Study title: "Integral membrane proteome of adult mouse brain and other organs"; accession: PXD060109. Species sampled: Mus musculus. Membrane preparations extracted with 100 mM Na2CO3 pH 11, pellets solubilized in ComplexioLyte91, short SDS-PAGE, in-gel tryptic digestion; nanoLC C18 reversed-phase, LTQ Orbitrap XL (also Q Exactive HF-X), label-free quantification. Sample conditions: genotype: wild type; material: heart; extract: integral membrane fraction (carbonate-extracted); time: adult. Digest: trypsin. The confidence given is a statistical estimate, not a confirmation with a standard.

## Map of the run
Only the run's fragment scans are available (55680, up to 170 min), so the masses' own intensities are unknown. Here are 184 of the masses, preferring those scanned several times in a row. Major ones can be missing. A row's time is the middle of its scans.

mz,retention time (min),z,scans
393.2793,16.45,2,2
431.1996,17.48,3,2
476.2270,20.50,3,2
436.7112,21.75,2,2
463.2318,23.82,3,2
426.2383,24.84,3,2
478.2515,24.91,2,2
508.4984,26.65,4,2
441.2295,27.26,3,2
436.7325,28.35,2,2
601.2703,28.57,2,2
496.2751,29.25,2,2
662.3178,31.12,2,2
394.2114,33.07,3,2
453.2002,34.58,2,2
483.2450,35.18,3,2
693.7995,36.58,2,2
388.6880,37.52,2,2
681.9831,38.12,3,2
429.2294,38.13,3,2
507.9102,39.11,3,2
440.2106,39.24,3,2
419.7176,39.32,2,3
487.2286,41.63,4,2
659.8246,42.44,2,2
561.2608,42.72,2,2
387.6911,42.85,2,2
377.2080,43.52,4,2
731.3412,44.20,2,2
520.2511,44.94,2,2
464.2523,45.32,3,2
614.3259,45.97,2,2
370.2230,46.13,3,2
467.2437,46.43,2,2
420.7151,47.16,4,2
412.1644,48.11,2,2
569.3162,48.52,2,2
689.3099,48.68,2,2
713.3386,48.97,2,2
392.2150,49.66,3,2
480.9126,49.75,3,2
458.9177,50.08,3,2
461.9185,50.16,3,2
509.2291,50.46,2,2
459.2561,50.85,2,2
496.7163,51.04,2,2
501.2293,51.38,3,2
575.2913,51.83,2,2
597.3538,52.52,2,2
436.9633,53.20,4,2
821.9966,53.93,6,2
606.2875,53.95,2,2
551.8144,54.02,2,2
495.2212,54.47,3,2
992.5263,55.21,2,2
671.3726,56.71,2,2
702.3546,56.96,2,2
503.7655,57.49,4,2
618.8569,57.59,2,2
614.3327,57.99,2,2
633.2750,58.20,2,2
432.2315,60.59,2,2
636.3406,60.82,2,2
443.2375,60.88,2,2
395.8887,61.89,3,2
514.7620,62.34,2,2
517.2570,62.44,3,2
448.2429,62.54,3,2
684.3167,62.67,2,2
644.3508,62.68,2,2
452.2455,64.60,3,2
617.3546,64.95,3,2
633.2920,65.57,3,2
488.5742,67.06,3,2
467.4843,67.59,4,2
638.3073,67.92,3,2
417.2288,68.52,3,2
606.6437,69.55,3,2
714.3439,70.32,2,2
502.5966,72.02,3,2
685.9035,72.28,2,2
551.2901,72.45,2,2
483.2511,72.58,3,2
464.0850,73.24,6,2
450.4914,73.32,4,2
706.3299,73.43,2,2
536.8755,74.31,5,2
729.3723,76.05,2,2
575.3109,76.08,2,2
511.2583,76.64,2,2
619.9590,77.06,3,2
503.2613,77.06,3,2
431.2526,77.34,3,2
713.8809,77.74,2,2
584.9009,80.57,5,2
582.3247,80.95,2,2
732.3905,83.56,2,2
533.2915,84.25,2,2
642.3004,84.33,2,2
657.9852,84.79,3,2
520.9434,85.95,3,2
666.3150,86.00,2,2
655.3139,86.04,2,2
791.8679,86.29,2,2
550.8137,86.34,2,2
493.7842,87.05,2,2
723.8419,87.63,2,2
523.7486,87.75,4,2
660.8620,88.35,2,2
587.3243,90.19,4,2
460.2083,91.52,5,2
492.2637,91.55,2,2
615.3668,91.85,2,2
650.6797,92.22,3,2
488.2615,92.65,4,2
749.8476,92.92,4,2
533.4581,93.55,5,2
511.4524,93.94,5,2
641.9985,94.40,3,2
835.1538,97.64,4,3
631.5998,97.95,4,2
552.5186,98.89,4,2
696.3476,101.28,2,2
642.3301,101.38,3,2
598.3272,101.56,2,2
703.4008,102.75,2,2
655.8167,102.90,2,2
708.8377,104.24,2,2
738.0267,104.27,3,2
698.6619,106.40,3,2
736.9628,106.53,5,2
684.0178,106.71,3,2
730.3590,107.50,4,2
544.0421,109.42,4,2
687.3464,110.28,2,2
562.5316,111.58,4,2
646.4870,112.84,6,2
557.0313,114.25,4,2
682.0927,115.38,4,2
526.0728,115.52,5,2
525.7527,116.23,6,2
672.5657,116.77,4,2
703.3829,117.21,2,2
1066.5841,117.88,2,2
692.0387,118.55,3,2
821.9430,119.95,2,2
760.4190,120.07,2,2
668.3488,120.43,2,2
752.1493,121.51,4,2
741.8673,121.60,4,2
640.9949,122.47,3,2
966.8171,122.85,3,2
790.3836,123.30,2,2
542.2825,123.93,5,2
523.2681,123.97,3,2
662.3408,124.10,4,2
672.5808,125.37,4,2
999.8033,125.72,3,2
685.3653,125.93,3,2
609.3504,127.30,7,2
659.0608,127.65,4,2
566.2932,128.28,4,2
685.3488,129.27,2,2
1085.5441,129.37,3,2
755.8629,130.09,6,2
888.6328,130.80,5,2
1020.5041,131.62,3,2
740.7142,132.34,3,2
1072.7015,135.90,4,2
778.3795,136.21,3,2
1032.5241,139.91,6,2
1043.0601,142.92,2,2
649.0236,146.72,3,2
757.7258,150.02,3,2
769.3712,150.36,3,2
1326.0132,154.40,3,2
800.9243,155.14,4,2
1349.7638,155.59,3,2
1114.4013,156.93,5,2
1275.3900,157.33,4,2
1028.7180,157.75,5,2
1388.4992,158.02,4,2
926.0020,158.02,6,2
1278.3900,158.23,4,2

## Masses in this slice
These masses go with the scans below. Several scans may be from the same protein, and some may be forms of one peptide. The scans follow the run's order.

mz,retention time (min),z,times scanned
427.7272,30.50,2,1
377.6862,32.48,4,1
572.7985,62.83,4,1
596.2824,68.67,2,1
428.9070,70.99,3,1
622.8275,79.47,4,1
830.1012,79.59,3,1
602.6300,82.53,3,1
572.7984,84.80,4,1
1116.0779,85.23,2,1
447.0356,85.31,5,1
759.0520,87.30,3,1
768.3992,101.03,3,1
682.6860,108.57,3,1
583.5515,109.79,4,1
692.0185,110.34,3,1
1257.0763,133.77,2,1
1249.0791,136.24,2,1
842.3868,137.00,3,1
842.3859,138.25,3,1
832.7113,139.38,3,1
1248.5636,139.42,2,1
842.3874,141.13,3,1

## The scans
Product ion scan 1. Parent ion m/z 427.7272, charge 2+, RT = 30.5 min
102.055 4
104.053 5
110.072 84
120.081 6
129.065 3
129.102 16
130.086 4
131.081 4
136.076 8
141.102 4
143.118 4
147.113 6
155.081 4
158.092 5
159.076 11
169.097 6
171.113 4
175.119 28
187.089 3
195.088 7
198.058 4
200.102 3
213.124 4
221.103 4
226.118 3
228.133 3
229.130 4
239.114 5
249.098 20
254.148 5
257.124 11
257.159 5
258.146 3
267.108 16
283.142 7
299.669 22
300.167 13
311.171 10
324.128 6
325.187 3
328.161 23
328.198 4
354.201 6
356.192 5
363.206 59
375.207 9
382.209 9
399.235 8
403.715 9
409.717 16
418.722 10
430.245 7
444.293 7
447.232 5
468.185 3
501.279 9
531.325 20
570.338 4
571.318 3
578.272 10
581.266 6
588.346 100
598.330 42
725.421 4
What it could be: {"(ac)-SHGSGLVR": "confident, 99%"}
Protein: CKLF-like MARVEL transmembrane domain-containing protein 7 (Cmtm7, Q9ESD6)
Explained peaks:
ion	m/z
y6	588.346
immonium H	110.072
y7^2	363.206
y1	175.119
y5	531.325
b2-18	249.098
b2	267.108
precursor-18^2	418.722
y4	444.293
int. HG	195.088
y7-18^2	354.201
b3	324.128
b6	581.266
y1-17	158.092
a2	239.114
y2-17	257.159
int. GL	171.113
a1	102.055
int. GL-28	143.118
y6-18	570.338
int. SGL	258.146
b5	468.185
y6-17	571.318

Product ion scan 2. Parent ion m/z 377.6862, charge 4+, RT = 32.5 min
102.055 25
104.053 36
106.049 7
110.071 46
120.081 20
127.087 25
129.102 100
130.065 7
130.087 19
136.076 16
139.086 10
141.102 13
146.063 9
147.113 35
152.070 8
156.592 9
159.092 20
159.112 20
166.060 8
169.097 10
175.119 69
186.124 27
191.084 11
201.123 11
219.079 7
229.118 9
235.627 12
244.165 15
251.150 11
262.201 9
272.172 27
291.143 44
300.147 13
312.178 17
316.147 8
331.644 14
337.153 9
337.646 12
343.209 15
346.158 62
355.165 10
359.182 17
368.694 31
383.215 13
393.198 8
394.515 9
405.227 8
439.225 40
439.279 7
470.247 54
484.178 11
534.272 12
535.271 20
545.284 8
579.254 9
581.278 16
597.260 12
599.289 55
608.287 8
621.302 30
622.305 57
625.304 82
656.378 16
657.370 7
What it could be: {"NVIHGSDSVESAHR": "confident, 99%"}
Protein: Nucleoside diphosphate kinase 3 (Nme3, Q9WV85)
Explained peaks:
ion	m/z
y1	175.119
y5	599.289
y4	470.247
immonium H	110.071
y5-18^2	291.143
a2	186.124
immonium E	102.055
y2	312.178
y5-18	581.278
y5^2	300.147
y3	383.215
y4^2	235.627
y11^3	394.515
y2^2	156.592
y7^2	393.198
int. SVE	316.147

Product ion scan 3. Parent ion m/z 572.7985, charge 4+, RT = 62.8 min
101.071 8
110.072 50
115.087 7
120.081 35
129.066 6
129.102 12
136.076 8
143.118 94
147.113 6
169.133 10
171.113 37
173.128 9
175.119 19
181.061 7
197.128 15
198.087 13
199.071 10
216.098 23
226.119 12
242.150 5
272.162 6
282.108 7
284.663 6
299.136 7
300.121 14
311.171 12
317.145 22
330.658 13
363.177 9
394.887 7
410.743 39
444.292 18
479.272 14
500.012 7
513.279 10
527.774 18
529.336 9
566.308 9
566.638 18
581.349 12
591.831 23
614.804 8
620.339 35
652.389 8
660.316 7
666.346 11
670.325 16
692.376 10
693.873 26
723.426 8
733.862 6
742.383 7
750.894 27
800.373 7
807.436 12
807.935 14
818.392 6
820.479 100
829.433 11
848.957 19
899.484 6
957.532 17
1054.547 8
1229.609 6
What it could be: {"AVTNM(cam)TLNFGPQHPAAHGVLR": "tentative, 50%", "(cam)-AVTNMTLNFGPQHPAAHGVLR": "doubtful, 10%"}
The peaks do not settle the modification site.
Protein: NADH dehydrogenase [ubiquinone] iron-sulfur protein 2, mitochondrial (Ndufs2, Q91WD5), if the peptide is right
Explained peaks (best match):
ion	m/z
y8	820.479
a2	143.118
immonium H	110.072
y8^2	410.743
b2	171.113
immonium F	120.081
y12^2	620.339
y14^2	750.894
y13^2	693.873
y11^2	591.831
int. TN	216.098
y1	175.119
y16-18^2	848.957
y4	444.292
y9	957.532
y15^2 13C	807.935
y9^2	479.272
int. TN-18	198.087
int. PQ	226.119
y5	581.349
y15^2	807.436
int. PQH	363.177
immonium Q	101.071
y6	652.389
y7	723.426
y14-17^2	742.383
y11^3	394.887
b3	272.162

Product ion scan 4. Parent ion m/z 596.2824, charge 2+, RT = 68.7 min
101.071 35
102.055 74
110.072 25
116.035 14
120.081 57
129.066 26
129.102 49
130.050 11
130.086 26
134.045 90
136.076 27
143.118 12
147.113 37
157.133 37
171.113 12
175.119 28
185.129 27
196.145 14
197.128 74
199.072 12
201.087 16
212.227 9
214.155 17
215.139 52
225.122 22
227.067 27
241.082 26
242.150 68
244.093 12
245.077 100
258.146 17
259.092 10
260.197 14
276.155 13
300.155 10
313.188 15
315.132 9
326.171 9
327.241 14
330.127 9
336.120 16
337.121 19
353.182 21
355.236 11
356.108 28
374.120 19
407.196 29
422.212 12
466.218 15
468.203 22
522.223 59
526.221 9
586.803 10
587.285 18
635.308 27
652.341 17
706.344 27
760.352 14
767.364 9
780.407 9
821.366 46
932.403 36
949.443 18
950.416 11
What it could be: no confident match

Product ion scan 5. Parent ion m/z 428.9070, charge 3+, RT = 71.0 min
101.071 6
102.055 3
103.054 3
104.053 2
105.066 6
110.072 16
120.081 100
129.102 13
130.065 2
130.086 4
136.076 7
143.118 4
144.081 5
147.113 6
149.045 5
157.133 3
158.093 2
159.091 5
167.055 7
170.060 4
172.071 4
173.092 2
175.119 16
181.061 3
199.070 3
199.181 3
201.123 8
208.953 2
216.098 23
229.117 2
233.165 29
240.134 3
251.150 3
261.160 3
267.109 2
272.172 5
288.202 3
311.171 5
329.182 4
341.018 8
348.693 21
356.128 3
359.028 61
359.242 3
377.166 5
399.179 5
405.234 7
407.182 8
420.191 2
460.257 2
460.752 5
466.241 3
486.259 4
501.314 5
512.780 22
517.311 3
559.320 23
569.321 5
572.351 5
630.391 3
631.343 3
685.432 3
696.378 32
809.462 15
What it could be: {"FLSQIHEAALR": "confident, 99%"}
Protein: Myoferlin (Myof, Q69ZN7)
Explained peaks:
ion	m/z
immonium F	120.081
y6	696.378
a2	233.165
int. SQ	216.098
y5	559.320
y9^2	512.780
y6^2	348.693
immonium H	110.072
y1	175.119
y7	809.462
int. LS	201.123
y7^2	405.234
immonium Q	101.071
y10^2	569.321
y8-17^2	460.752
int. LSQ-18	311.171
int. LSQ	329.182
b2	261.160
immonium E	102.055
y2	288.202
int. IH	251.150
y3	359.242
int. SQIH	466.241
y8-18^2	460.257
y1-17	158.093
int. HE	267.109

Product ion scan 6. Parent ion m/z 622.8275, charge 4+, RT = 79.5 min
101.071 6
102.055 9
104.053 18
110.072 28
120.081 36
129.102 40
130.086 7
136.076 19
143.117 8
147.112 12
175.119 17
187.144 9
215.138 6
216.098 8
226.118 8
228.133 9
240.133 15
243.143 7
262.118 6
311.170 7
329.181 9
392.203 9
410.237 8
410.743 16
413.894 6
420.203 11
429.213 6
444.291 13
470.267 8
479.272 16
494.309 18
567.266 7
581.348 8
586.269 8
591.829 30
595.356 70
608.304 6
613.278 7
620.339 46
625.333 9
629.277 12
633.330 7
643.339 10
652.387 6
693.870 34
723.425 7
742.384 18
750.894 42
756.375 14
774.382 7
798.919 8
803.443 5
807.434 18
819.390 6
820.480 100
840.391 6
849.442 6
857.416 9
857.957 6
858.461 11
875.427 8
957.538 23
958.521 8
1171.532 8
What it could be: {"EKAVTNMTLNFGPQHPAAHGVLR": "confident, 99%"}
Protein: NADH dehydrogenase [ubiquinone] iron-sulfur protein 2, mitochondrial (Ndufs2, Q91WD5)
Explained peaks:
ion	m/z
y8	820.480
y12^2	620.339
y14^2	750.894
immonium F	120.081
y13^2	693.870
y11^2	591.829
immonium H	110.072
y9	957.538
immonium M	104.053
y15^2	807.434
y14-17^2	742.384
y1	175.119
y9^2	479.272
y8^2	410.743
b2-18	240.133
b7-18	756.375
y4	444.291
y16^2 13C	858.461
b6	643.339
int. TL-28	187.144
b6-18	625.333
a1	102.055
int. LN	228.133
b3	329.181
b8-18	857.416
y15-17^2	798.919
int. TN	216.098
y5	581.348
b8	875.427
b4-18	410.237
int. PQ	226.118
b3-18	311.170
y7	723.425
b7	774.382
y6	652.387
y16-17^2	849.442
int. TL	215.138
y12^3	413.894
int. NF	262.118
immonium Q	101.071
b8-18^2	429.213
y16^2	857.957
y8-17	803.443

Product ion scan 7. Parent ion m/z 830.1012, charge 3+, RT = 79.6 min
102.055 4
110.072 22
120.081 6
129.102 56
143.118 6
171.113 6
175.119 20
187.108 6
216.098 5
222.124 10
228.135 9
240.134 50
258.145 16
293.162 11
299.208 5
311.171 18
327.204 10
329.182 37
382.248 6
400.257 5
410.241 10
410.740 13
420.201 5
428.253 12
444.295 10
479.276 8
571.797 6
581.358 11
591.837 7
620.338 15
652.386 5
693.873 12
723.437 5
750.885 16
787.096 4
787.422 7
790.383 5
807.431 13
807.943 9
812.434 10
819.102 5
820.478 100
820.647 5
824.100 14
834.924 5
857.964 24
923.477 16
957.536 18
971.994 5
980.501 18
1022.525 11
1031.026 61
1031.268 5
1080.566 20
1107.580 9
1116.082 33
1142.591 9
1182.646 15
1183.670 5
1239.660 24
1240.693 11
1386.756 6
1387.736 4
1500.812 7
The same neutral mass as scan 6, at another charge and at about the same time. Shared peaks include scan 6's y9, y9^2, y11^2, y12^2, y13^2, y14^2, y15^2 and y16^2.
What it could be: {"EKAVTNMTLNFGPQHPAAHGVLR": "confident, 99%"}
Protein: NADH dehydrogenase [ubiquinone] iron-sulfur protein 2, mitochondrial (Ndufs2, Q91WD5)
Explained peaks:
ion	m/z
y8	820.478
y19^2	1031.026
b2-18	240.134
b3	329.182
y21^2	1116.082
y12	1239.660
y16^2	857.964
immonium H	110.072
y20^2	1080.566
y1	175.119
y9	957.536
y18^2	980.501
b3-18	311.171
b2	258.145
y17^2	923.477
y14^2	750.885
y11	1182.646
y12^2	620.338
precursor-18^3	824.100
y15^2	807.431
y8^2	410.740
y13^2	693.873
b4	428.253
y5	581.358
y19-17^2	1022.525
b4-18	410.241
y4	444.295
int. LN	228.135
y21-17^2	1107.580
y9^2	479.276
y11^2	591.837
y13	1386.756
immonium F	120.081
int. AV-28	143.118
int. AV	171.113
y7	723.437
a4	400.257
int. KAV	299.208
y6	652.386
int. TN	216.098
y18-17^2	971.994
int. GPQH	420.201
b15^2	834.924
a1	102.055

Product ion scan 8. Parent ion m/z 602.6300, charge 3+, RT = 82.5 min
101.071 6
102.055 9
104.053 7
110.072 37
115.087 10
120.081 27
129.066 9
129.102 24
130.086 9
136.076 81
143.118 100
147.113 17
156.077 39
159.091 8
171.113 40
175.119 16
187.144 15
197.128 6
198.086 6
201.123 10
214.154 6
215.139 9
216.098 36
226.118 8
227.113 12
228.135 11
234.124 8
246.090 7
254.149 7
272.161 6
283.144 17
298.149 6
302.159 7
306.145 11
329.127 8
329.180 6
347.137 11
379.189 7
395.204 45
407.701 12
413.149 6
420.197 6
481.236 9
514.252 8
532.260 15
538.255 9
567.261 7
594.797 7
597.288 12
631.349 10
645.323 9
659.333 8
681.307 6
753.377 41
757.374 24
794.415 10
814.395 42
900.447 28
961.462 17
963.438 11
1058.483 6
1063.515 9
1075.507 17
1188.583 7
What it could be: {"AVTNMTLNFGPQHPAAH": "confident, 99%"}
Protein: NADH dehydrogenase [ubiquinone] iron-sulfur protein 2, mitochondrial (Ndufs2, Q91WD5)
Explained peaks:
ion	m/z
a2	143.118
y4	395.204
y8	814.395
b2	171.113
y1	156.077
immonium H	110.072
int. TN	216.098
immonium F	120.081
y7	757.374
y10	1075.507
y9	961.462
y5	532.260
int. TL-28	187.144
y8^2	407.701
y2	227.113
int. TNM	347.137
int. LN	228.135
int. VT	201.123
y12^2	645.323
int. TL	215.139
y9^2	481.236
y10^2	538.255
int. TNM-18	329.127
int. PQ	226.118
immonium M	104.053
y11	1188.583
int. NM	246.090
b3-18	254.149
y7^2	379.189
y11^2	594.797
y10-17	1058.483
immonium Q	101.071
y3	298.149
int. TLN	329.180
int. TN-18	198.086
b3	272.161
int. GPQH	420.197
int. TL-18	197.128

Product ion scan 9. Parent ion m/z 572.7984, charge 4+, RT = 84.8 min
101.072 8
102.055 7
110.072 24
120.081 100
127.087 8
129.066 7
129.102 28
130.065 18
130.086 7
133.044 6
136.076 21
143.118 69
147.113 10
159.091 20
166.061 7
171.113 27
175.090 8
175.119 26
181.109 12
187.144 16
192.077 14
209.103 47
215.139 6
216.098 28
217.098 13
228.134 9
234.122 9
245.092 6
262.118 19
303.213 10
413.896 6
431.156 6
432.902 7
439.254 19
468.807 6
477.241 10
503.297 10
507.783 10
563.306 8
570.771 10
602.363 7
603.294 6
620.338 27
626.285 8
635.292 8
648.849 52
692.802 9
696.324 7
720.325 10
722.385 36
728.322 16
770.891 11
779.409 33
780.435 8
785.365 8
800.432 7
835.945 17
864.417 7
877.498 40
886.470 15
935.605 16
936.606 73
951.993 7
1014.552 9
Against scan 8, this peptide measures about 482.30 Da heavier. Shared peaks include that scan's b2. Moved by the same mass, divided by the ion's charge: scan 8's y4 to 877.498 (y8 here), y5 to 1014.552 (y9 here), y7^2 to 620.338 (y11^2 here), y8^2 to 648.849 (y12^2 here), y9^2 to 722.385 (y13^2 here).
What it could be: {"AVTNMTLNFGPQHPAAH(cam)GVLR": "leaning, 70%"}
Protein: NADH dehydrogenase [ubiquinone] iron-sulfur protein 2, mitochondrial (Ndufs2, Q91WD5), if the peptide is right
Explained peaks:
ion	m/z
immonium F	120.081
a2	143.118
y12^2	648.849
y8	877.498
y13^2	722.385
y14^2	779.409
int. TN	216.098
b2	171.113
y11^2	620.338
y1	175.119
immonium H	110.072
int. NF	262.118
y8^2	439.254
y15^2	835.945
int. TL-28	187.144
y16^2	886.470
y14-17^2	770.891
y9^2	507.783
y9	1014.552
int. NF-28	234.122
int. LN	228.134
immonium Q	101.072
y12^3	432.902
y17^2	951.993
int. TL	215.139
y11^3	413.896

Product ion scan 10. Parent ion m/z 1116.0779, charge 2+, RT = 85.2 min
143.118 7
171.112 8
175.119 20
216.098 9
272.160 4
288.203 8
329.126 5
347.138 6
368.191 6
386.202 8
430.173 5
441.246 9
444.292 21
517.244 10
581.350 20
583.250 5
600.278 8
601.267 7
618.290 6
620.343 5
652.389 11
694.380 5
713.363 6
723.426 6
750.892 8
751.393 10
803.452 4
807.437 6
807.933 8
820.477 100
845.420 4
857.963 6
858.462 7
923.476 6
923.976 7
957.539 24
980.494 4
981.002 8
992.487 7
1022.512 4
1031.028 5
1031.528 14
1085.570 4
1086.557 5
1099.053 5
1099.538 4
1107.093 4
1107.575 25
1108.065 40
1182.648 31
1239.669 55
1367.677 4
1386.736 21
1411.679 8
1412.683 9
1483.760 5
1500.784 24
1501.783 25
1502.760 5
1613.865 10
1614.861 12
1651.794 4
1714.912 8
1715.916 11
Compared with scan 6, the neutral mass is about 257.14 Da lighter. Recurring here: scan 6's y6, y7, y8, y9, y12^2, y14^2, y15^2 and y16^2. Moved by the same mass: that scan's b6 to 386.202 (b4 here), b7 to 517.244 (b5 here), b8 to 618.290 (b6 here).
What it could be: {"AVTNMTLNFGPQHPAAHGVLR": "confident, 99%"}
Protein: NADH dehydrogenase [ubiquinone] iron-sulfur protein 2, mitochondrial (Ndufs2, Q91WD5)
Explained peaks:
ion	m/z
y8	820.477
y12	1239.669
y11	1182.648
y14 13C	1501.783
precursor-17^2	1107.575
y14	1500.784
y9	957.539
y4	444.292
y13	1386.736
y1	175.119
y5	581.350
y15 13C	1614.861
y6	652.389
y16 13C	1715.916
b5	517.244
y15	1613.865
y14^2 13C	751.393
int. TN	216.098
b13 13C	1412.683
y15^2 13C	807.933
b6-18	600.278
y2	288.203
b2	171.112
y18^2 13C	981.002
y14^2	750.892
b4	386.202
y16	1714.912
b13	1411.679
y16^2 13C	858.462
a2	143.118
b9	992.487
y17^2 13C	923.976
b6-17	601.267
b7-18	713.363
b6	618.290
y7	723.426
int. TNM	347.138
y15^2	807.437
b4-18	368.191
y17^2	923.476
y16^2	857.963
y19^2	1031.028
y14-17	1483.760
y12^2	620.343
int. TNM-18	329.126
b3	272.160
y8-17	803.452
y18^2	980.494
y19-17^2	1022.512
b8	845.420

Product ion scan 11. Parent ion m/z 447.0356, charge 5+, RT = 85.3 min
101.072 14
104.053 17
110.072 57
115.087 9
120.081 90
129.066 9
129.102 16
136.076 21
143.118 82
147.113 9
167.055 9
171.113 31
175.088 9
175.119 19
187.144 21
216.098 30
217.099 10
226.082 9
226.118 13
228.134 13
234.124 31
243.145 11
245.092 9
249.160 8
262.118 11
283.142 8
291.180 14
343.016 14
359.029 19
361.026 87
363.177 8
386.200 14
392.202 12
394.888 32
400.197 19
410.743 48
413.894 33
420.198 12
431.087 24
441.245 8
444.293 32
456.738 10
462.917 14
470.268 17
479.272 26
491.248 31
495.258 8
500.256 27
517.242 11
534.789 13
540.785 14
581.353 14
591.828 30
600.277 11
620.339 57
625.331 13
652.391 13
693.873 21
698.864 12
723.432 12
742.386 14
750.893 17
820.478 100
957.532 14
The same neutral mass as scan 10, at another charge and at about the same time. Shared peaks include scan 10's y4, y5, y6, y7, y8, y9, y12^2 and y14^2.
What it could be: {"AVTNMTLNFGPQHPAAHGVLR": "confident, 99%"}
Protein: NADH dehydrogenase [ubiquinone] iron-sulfur protein 2, mitochondrial (Ndufs2, Q91WD5)
Explained peaks:
ion	m/z
y8	820.478
immonium F	120.081
a2	143.118
y12^2	620.339
immonium H	110.072
y8^2	410.743
y12^3	413.894
y11^3	394.888
y4	444.293
int. NF-28	234.124
b2	171.113
y11^2	591.828
int. TN	216.098
y9^2	479.272
y13^2	693.873
y1	175.119
immonium M	104.053
y14^2	750.893
y5	581.353
y14-17^2	742.386
y9	957.532
immonium Q	101.072
b4	386.200
y5^2	291.180
y13^3	462.917
y10-17^2	534.789
int. PQ	226.118
int. LN	228.134
y6	652.391
int. GPQH	420.198
y7	723.432
int. NF	262.118
b5	517.242
b6-18	600.277
int. GPQ	283.142
int. PQH	363.177

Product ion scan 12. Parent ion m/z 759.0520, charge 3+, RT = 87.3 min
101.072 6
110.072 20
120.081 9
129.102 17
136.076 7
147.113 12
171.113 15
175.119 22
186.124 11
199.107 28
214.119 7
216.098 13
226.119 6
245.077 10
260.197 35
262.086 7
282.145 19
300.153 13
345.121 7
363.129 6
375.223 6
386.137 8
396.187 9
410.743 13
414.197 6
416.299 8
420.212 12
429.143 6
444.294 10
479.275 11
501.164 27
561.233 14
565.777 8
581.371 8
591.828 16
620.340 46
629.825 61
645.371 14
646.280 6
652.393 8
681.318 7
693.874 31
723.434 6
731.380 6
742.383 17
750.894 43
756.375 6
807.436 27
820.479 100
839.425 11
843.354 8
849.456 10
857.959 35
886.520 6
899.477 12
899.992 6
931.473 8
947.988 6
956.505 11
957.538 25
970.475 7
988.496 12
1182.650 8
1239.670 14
Relative to scan 11, this peptide measures about 43.99 Da heavier. Recurring here: scan 11's y8, y8^2, y9, y9^2, y11^2, y12^2, y13^2 and y14^2. Shifted by that mass: that scan's b5 to 561.233.
What it could be: {"(fo)-AVTNM(ox)TLNFGPQHPAAHGVLR": "leaning, 80%", "AVT(fo)NM(ox)TLNFGPQHPAAHGVLR": "doubtful, 5%"}
The peaks do not settle the modification site.
Protein: NADH dehydrogenase [ubiquinone] iron-sulfur protein 2, mitochondrial (Ndufs2, Q91WD5)
Explained peaks (best match):
ion	m/z
y8	820.479
y12^2	620.340
y14^2	750.894
y16^2	857.959
y13^2	693.874
b2	199.107
y15^2	807.436
y9	957.538
y1	175.119
immonium H	110.072
b3-18	282.145
y14-17^2	742.383
y11^2	591.828
a2	171.113
b5	561.233
y12	1239.670
y8^2	410.743
b3	300.153
int. TN	216.098
y17-64^2	899.477
y18^2	988.496
y18-64^2	956.505
y9^2	479.275
y4	444.294
immonium F	120.081
b4-18	396.187
y11	1182.650
y6	652.393
y17^2	931.473
int. NM(ox)	262.086
immonium Q	101.072
int. PQ	226.119
b4	414.197

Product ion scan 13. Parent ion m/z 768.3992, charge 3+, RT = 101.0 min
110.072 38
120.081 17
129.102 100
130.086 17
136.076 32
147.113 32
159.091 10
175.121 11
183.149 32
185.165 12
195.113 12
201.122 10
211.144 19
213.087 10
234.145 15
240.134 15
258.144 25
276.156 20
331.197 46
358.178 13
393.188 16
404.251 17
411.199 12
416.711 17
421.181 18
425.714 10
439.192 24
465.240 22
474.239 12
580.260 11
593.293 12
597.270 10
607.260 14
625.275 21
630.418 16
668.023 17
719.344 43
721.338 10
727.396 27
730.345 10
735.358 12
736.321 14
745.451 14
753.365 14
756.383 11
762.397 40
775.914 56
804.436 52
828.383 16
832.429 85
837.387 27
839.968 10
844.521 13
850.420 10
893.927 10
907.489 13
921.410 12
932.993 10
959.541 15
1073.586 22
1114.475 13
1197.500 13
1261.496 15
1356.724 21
What it could be: {"ETAHWKPPPWNDVDILKEK": "confident, 99%"}
Protein: NADH dehydrogenase [ubiquinone] iron-sulfur protein 2, mitochondrial (Ndufs2, Q91WD5)
Explained peaks:
ion	m/z
y1-18	129.102
y13^2	775.914
precursor-18^3	762.397
immonium H	110.072
y1	147.113
b14^2	837.387
y12^2	727.396
y2-18	258.144
b4	439.192
y9	1073.586
b8-18^2	465.240
b5	625.275
y11	1356.724
y2	276.156
b4-18	421.181
y16^3	668.023
b7-18^2	416.711
y3	404.251
y1-17	130.086
y5	630.418
b14-18^2	828.383
y8	959.541
y6	745.451
b6	753.365
b5-18	607.260
y7	844.521
b8^2	474.239
a4	411.199
int. PP	195.113
b6-18	735.358
b12-18^2	721.338
y14^2	839.968
immonium W	159.091
b7	850.420
b12^2	730.345
b2-18	213.087
b15^2	893.927
y15^2	932.993
b7^2	425.714

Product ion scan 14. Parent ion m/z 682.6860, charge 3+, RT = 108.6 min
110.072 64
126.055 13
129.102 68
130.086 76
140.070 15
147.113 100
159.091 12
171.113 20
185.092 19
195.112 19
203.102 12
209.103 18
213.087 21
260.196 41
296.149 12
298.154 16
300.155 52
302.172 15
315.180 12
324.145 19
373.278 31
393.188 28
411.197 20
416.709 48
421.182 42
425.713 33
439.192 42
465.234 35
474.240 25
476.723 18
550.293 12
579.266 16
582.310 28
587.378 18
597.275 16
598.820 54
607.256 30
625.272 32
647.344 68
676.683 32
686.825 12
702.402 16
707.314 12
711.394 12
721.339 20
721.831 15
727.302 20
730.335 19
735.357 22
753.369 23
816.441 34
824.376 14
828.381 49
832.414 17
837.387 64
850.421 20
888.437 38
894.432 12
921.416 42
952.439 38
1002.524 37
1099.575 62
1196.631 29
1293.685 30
Against scan 13, this peptide measures about 257.14 Da lighter. The peaks in common include that scan's b5, b6, b7, b7^2, b8^2, b12^2, b14^2 and y1. Shifted by that mass: that scan's y5 to 373.278 (y3 here), y7 to 587.378 (y5 here), y8 to 702.402 (y6 here), y9 to 816.441 (y7 here), y11 to 1099.575 (y9 here).
What it could be: {"ETAHWKPPPWNDVDILK": "confident, 99%"}
Protein: NADH dehydrogenase [ubiquinone] iron-sulfur protein 2, mitochondrial (Ndufs2, Q91WD5)
Explained peaks:
ion	m/z
y1	147.113
y1-17	130.086
y11^2	647.344
y1-18	129.102
b14^2	837.387
immonium H	110.072
y9	1099.575
y10^2	598.820
b14-18^2	828.381
b7-18^2	416.709
b4-18	421.182
b4	439.192
y2	260.196
y8	1002.524
b8-18^2	465.234
y7	816.441
b7^2	425.713
precursor-18^3	676.683
b5	625.272
y3	373.278
y11	1293.685
b5-18	607.256
y10	1196.631
y14^3	582.310
b8^2	474.240
b6	753.369
b6-18	735.357
b2-18	213.087
b7	850.421
int. PWNDVD	727.302
b12-18^2	721.339
a4	411.197
b12^2	730.335
int. HW	324.145
int. PP	195.112
int. AH	209.103
y5	587.378
b7-18	832.414
y6	702.402
a5	597.275
b12-17^2	721.831
y9^2	550.293
int. PPPWND	707.314
int. HW-28	296.149
a2	203.102
immonium W	159.091
y12^2	711.394
int. WK	315.180

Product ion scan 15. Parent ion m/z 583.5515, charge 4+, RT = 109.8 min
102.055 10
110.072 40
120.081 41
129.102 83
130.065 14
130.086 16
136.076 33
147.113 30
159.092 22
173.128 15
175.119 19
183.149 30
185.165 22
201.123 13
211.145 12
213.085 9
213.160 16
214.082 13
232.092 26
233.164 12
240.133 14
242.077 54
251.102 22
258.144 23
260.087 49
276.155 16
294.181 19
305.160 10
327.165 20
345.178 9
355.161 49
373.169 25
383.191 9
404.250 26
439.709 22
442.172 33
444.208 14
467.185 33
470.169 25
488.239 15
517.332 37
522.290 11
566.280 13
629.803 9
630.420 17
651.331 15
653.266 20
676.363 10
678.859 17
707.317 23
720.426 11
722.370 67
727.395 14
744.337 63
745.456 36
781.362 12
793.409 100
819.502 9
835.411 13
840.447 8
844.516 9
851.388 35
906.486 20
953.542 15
What it could be: {"ET(fo)AHWKPPPWNDVDILKEK": "doubtful, 35%", "(fo)-ETAHWKPPPWNDVDILKEK": "doubtful, 30%"}
The peaks do not settle the modification site.
Protein: NADH dehydrogenase [ubiquinone] iron-sulfur protein 2, mitochondrial (Ndufs2, Q91WD5), if the peptide is right
Explained peaks (best match):
ion	m/z
y1-18	129.102
b12^2	744.337
immonium H	110.072
y4	517.332
y6	745.456
b14^2	851.388
b4	467.185
y1	147.113
y3	404.250
y2-18	258.144
int. PPPWND	707.317
b7^2	439.709
immonium W	159.092
b5	653.266
y5	630.420
y11^2	678.859
y2	276.155
y1-17	130.086
b8^2	488.239
y12^2	727.395
b6	781.362
a1	102.055
b10^2	629.803
y7	844.516

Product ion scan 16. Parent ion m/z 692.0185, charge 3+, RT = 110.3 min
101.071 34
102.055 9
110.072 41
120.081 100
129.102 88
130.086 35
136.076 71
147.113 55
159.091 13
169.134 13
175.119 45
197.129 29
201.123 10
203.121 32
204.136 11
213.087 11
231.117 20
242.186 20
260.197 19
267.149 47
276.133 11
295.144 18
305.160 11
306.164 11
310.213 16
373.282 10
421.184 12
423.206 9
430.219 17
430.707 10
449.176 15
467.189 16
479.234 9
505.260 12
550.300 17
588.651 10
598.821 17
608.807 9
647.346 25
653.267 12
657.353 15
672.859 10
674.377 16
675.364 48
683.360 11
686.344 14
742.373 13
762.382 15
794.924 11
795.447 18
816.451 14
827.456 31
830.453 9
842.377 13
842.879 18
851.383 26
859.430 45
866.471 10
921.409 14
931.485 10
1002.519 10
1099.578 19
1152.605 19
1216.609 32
What it could be: not identified

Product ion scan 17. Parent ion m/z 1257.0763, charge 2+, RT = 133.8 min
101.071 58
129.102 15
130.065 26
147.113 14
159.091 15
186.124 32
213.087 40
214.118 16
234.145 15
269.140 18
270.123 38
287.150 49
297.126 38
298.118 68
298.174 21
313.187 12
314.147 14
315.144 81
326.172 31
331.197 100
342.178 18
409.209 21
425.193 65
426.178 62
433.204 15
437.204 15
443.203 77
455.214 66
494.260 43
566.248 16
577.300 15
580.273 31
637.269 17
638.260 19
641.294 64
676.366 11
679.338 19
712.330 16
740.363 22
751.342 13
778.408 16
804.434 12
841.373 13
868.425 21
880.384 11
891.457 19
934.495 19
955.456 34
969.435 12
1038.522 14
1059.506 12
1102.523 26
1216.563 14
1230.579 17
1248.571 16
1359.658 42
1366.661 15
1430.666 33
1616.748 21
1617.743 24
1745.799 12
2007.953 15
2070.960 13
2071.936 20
What it could be: {"QWQPDIEWAEQFSGAVM(ox)YPSK": "confident, 99%"}
Protein: NADH dehydrogenase [ubiquinone] iron-sulfur protein 2, mitochondrial (Ndufs2, Q91WD5)
Explained peaks:
ion	m/z
y3	331.197
b2	315.144
b3	443.203
b2-17	298.118
int. PDIE	455.214
b3-18	425.193
y5	641.294
b3-17	426.178
a1	101.071
a2	287.150
y4	494.260
int. PD	213.087
y9	955.456
y13	1430.666
int. PDI	326.172
y10	1102.523
y14 13C	1617.743
y6	740.363
y14	1616.748
y8	868.425
b5-17	638.260
y9-64	891.457
b5-18	637.269
y11	1230.579
int. PDIEWA	712.330
precursor-17^2	1248.571
y13-64	1366.661
y5-64	577.300
immonium W	159.091
y1-18	129.102
y2	234.145
y1	147.113
y10-64	1038.522
y18	2070.960
b6-17	751.342
y15	1745.799
y3-18	313.187
b7-17	880.384
y6-64	676.366

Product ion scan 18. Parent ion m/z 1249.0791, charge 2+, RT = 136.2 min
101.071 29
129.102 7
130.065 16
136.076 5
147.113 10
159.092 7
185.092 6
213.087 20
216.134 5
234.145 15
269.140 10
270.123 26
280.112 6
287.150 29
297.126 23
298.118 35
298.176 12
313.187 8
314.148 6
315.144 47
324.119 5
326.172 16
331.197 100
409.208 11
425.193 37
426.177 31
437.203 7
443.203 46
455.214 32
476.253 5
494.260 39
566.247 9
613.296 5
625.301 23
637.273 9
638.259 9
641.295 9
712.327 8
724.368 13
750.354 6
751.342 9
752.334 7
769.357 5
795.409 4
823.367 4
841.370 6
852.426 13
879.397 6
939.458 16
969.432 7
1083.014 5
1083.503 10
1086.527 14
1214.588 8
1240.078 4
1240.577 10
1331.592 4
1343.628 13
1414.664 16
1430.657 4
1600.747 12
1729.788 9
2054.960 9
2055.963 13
Relative to scan 17, the neutral mass is about 15.99 Da lighter. The peaks in common include scan 17's b2, b3, y1, y2, y3 and y4. Moved by the same mass: scan 17's y5 to 625.301, y6 to 724.368, y8 to 852.426, y9 to 939.458, y10 to 1086.527.
What it could be: {"QWQPDIEWAEQFSGAVMYPSK": "confident, 99%"}
Protein: NADH dehydrogenase [ubiquinone] iron-sulfur protein 2, mitochondrial (Ndufs2, Q91WD5)
Explained peaks:
ion	m/z
y3	331.197
b2	315.144
b3	443.203
y4	494.260
b3-18	425.193
b2-17	298.118
int. PDIE	455.214
b3-17	426.177
a2	287.150
a1	101.071
y5	625.301
int. PD	213.087
int. PDI	326.172
y13	1414.664
y9	939.458
y2	234.145
y10	1086.527
y18 13C	2055.963
y8	852.426
y6	724.368
y12	1343.628
y14	1600.747
y1	147.113
precursor-18^2 13C	1240.577
b5-17	638.259
y18	2054.960
b6-17	751.342
int. PDIEW	641.295
y15	1729.788
b5-18	637.273
y3-18	313.187
y11	1214.588
int. PDIEWA	712.327
immonium W	159.092
y1-18	129.102
int. PS	185.092
b7-18	879.397
b6-18	750.354
immonium Y	136.076
y4-18	476.253
y2-18	216.134
precursor-18^2	1240.078
y7	795.409

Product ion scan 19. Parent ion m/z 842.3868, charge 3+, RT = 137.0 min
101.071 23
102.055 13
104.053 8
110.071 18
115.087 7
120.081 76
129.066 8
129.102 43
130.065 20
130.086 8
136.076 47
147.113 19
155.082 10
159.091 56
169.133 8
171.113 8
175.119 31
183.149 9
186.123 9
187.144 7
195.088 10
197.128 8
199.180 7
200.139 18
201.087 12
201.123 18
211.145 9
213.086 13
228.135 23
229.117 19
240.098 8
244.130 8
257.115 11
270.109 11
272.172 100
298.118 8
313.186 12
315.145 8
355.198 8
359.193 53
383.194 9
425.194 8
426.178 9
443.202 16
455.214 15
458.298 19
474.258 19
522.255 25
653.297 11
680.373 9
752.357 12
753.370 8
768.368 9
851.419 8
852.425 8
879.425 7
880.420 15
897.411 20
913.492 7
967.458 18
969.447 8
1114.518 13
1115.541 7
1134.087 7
Compared with scan 18, this peptide measures about 27.99 Da heavier. Shared peaks include scan 18's b2, b3 and y1. Shifted by that mass: scan 18's y3 to 359.193, y4 to 522.255, y5 to 653.297, y6 to 752.357, y8 to 880.420.
What it could be: {"QWQPDIEWAEQFSGAVMYPS(fo)K": "fairly confident, 90%"}
Protein: NADH dehydrogenase [ubiquinone] iron-sulfur protein 2, mitochondrial (Ndufs2, Q91WD5)
Explained peaks:
ion	m/z
immonium F	120.081
immonium W	159.091
y3	359.193
immonium Y	136.076
y1-18	129.102
y4	522.255
a1	101.071
int. GAV	228.135
b7	897.411
int. DI	229.117
y1	147.113
int. DI-28	201.123
y9	967.458
b3	443.202
y8	880.420
int. PDIE	455.214
int. PD	213.086
y10	1114.518
immonium E	102.055
y6	752.357
int. AE	201.087
y5	653.297
b6	768.368
b3-17	426.178
b2-17	298.118
y1-17	130.086
int. AV	171.113
int. GA	129.066
b3-18	425.194
immonium M	104.053
b2	315.145
y2-18	244.130

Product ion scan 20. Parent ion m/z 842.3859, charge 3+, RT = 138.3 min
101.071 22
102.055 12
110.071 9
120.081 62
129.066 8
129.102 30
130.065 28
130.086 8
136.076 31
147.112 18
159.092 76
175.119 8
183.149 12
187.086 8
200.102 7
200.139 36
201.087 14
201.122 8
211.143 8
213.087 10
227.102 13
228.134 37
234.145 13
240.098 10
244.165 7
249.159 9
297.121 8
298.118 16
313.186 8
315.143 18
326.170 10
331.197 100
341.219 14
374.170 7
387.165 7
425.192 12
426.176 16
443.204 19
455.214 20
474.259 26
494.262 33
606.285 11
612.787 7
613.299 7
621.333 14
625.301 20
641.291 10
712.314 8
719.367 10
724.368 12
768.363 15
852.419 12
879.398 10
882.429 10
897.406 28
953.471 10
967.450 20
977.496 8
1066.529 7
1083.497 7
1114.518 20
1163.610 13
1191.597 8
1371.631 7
Same precursor as scan 19. A modification may sit on another residue here, which would move the fragments between the two sites. The peaks in common include that scan's b2, b3, b6, b7, y1, y9 and y10.
What it could be: {"QWQPDIEWAEQFS(fo)GAVMYPSK": "fairly confident, 90%"}
Protein: NADH dehydrogenase [ubiquinone] iron-sulfur protein 2, mitochondrial (Ndufs2, Q91WD5)
Explained peaks:
ion	m/z
y3	331.197
immonium W	159.092
immonium F	120.081
int. GAV	228.134
y4	494.262
immonium Y	136.076
y1-18	129.102
b7	897.406
a1	101.071
y5	625.301
int. PDIE	455.214
y10	1114.518
y9	967.450
b3	443.204
b2	315.143
y1	147.112
b3-17	426.176
b2-17	298.118
b6	768.363
int. AE	201.087
y2	234.145
b3-18	425.192
immonium E	102.055
y6	724.368
y8	852.419
int. PDI	326.170
int. PD	213.087
y15^2	879.398
int. PDIEW	641.291
int. GA	129.066
y3-18	313.186
y1-17	130.086
b8	1083.497
int. EWA	387.165
y11-18^2	612.787
y12	1371.631

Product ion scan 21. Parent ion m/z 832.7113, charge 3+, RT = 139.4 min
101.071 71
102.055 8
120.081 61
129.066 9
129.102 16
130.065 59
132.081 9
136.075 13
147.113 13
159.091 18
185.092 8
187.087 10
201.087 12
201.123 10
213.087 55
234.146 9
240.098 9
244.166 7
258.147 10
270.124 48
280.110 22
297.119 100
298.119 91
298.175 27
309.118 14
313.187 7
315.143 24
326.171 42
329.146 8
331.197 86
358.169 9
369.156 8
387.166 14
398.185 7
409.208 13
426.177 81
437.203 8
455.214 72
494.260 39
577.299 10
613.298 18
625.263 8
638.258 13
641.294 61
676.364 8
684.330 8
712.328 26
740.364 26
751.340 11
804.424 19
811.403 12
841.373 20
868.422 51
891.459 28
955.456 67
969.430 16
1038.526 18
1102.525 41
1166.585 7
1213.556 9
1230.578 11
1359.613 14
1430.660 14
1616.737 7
Against scan 17, this peptide measures about 17.03 Da lighter. The peaks in common include that scan's y5, y6, y8, y9, y10, y11, y13 and y14. Moved by the same mass: scan 17's b2 to 298.119, b3 to 426.177.
What it could be: {"(pyro)-QWQPDIEWAEQFSGAVM(ox)YPSK": "confident, 99%"}
Protein: NADH dehydrogenase [ubiquinone] iron-sulfur protein 2, mitochondrial (Ndufs2, Q91WD5)
Explained peaks:
ion	m/z
b2	298.119
y3	331.197
b3	426.177
int. PDIE	455.214
immonium Q	101.071
y9	955.456
y5	641.294
immonium F	120.081
int. PD	213.087
y8	868.422
a2	270.124
int. PDI	326.171
y10	1102.525
y4	494.260
y9-64	891.459
y6	740.364
int. PDIEWA	712.328
int. WQ	315.143
b2-18	280.110
y8-64	804.424
immonium W	159.091
y10-64	1038.526
y1-18	129.102
y13	1430.660
int. EWA	387.166
y12	1359.613
b5	638.258
immonium Y	136.075
y1	147.113
int. AE	201.087
y7	811.403
y11	1230.578
b6	751.340
y5-64	577.299
int. GA	129.066
y2	234.146
y11-17	1213.556
int. EWA-18	369.156
y6-64	676.364
int. AEQ	329.146
immonium E	102.055
int. PS	185.092
y14	1616.737
a3	398.185
y3-18	313.187
y11-64	1166.585

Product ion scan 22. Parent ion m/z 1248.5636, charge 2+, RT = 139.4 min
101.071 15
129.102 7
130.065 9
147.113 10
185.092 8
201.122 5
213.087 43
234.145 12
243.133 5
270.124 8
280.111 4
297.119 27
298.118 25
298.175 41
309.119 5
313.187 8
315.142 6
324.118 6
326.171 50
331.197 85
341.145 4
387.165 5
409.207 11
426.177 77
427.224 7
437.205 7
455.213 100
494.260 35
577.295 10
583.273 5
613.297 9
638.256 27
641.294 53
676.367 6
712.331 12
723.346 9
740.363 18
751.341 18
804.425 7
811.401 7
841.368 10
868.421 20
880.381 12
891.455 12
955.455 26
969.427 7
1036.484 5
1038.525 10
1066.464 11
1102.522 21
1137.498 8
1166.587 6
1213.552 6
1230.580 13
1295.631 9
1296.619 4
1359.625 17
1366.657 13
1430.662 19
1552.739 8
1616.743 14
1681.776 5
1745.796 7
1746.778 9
The same neutral mass as scan 21, at another charge and at about the same time. The peaks in common include scan 21's y7, y8, y9, y10, y11, y12, y13 and y14.
What it could be: {"(pyro)-QWQPDIEWAEQFSGAVM(ox)YPSK": "confident, 99%"}
Protein: NADH dehydrogenase [ubiquinone] iron-sulfur protein 2, mitochondrial (Ndufs2, Q91WD5)
Explained peaks:
ion	m/z
int. PDIE	455.213
y3	331.197
b3	426.177
y5	641.294
int. PDI	326.171
int. PD	213.087
y4	494.260
b5	638.256
y9	955.455
b2	298.118
y10	1102.522
y8	868.421
y13	1430.662
b6	751.341
y6	740.363
y12	1359.625
immonium Q	101.071
y14	1616.743
y11	1230.580
y13-64	1366.657
b7	880.381
y2	234.145
int. PDIEWA	712.331
y9-64	891.455
b8	1066.464
y5-64	577.295
y10-64	1038.525
y1	147.113
a6	723.346
y12-64	1295.631
y14-64	1552.739
a2	270.124
int. PS	185.092
y3-18	313.187
b9	1137.498
y15	1745.796
y8-64	804.425
y1-18	129.102
y7	811.401
y6-64	676.367
y11-17	1213.552
int. WQ	315.142
y11-64	1166.587
y15-64	1681.776
int. IE	243.133
int. EWA	387.165
b2-18	280.111
int. QPD	341.145

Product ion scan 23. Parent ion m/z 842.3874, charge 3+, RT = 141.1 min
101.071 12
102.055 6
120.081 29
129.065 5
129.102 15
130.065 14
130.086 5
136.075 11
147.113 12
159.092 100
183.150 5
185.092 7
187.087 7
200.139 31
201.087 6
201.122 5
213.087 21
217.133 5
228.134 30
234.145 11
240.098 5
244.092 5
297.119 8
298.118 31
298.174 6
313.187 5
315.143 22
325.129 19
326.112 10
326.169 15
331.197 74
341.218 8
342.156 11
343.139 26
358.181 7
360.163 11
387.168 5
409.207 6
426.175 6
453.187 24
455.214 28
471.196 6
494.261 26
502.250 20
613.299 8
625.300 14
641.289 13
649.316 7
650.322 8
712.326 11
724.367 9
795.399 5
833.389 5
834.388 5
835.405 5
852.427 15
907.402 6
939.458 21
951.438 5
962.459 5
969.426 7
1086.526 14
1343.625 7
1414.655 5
Same precursor as scan 20, but 3 min later. A modification may sit on another residue here, which would move the fragments between the two sites. Shared peaks include that scan's y1, y2, y3, y4, y5, y6 and y8.
What it could be: {"(fo)-QWQPDIEWAEQFSGAVMYPSK": "leaning, 80%"}
Protein: NADH dehydrogenase [ubiquinone] iron-sulfur protein 2, mitochondrial (Ndufs2, Q91WD5), if the peptide is right
Explained peaks:
ion	m/z
immonium W	159.092
y3	331.197
int. GAV	228.134
immonium F	120.081
int. PDIE	455.214
b2	343.139
y4	494.261
b3-18	453.187
a2	315.143
int. PD	213.087
y9	939.458
b2-18	325.129
int. PDI	326.169
y8	852.427
y1-18	129.102
y5	625.300
y10	1086.526
int. PDIEW	641.289
y1	147.113
immonium Q	101.071
immonium Y	136.075
int. PDIEWA	712.326
y2	234.145
b2-17	326.112
y6	724.367
int. PS	185.092
y12	1343.625
int. AE	201.087
b3	471.196
immonium E	102.055
y8-17	835.405
y13	1414.655
y1-17	130.086
y3-18	313.187
int. EWA	387.168
a1	129.065
y7	795.399

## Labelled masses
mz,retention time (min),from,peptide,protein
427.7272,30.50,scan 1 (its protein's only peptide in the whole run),(ac)-SHGSGLVR,Cmtm7 (rests on one peptide)
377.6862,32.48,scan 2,NVIHGSDSVESAHR,Nme3
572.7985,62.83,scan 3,AVTNM(cam)TLNFGPQHPAAHGVLR (only a guess),"Ndufs2, if the peptide is right"
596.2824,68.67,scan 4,no label,-
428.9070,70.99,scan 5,FLSQIHEAALR,Myof
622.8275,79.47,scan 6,EKAVTNMTLNFGPQHPAAHGVLR,Ndufs2
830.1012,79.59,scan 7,EKAVTNMTLNFGPQHPAAHGVLR,Ndufs2
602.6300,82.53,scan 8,AVTNMTLNFGPQHPAAH,Ndufs2
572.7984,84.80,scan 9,AVTNMTLNFGPQHPAAH(cam)GVLR (uncertain),"Ndufs2, if the peptide is right"
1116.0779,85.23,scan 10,AVTNMTLNFGPQHPAAHGVLR,Ndufs2
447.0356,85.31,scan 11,AVTNMTLNFGPQHPAAHGVLR,Ndufs2
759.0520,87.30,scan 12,(fo)-AVTNM(ox)TLNFGPQHPAAHGVLR (site uncertain),Ndufs2
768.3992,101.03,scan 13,ETAHWKPPPWNDVDILKEK,Ndufs2
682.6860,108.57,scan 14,ETAHWKPPPWNDVDILK,Ndufs2
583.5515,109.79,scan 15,ET(fo)AHWKPPPWNDVDILKEK (only a guess),"Ndufs2, if the peptide is right"
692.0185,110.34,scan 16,no label,-
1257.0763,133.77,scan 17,QWQPDIEWAEQFSGAVM(ox)YPSK,Ndufs2
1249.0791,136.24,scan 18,QWQPDIEWAEQFSGAVMYPSK,Ndufs2
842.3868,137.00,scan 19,QWQPDIEWAEQFSGAVMYPS(fo)K,Ndufs2
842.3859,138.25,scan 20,QWQPDIEWAEQFS(fo)GAVMYPSK,Ndufs2
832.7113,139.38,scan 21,(pyro)-QWQPDIEWAEQFSGAVM(ox)YPSK,Ndufs2
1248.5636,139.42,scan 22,(pyro)-QWQPDIEWAEQFSGAVM(ox)YPSK,Ndufs2
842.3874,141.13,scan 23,(fo)-QWQPDIEWAEQFSGAVMYPSK (uncertain),"Ndufs2, if the peptide is right"

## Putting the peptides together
- Scans 6, 7, 8, 10, 11, 12, 13, 14, 17, 18, 19, 20, 21 and 22: 6 peptides of NADH dehydrogenase [ubiquinone] iron-sulfur protein 2, mitochondrial (Ndufs2, Q91WD5). These scans cover residues 36-96 of its 463 residues. Scans 3, 9, 15 and 23 may belong here too.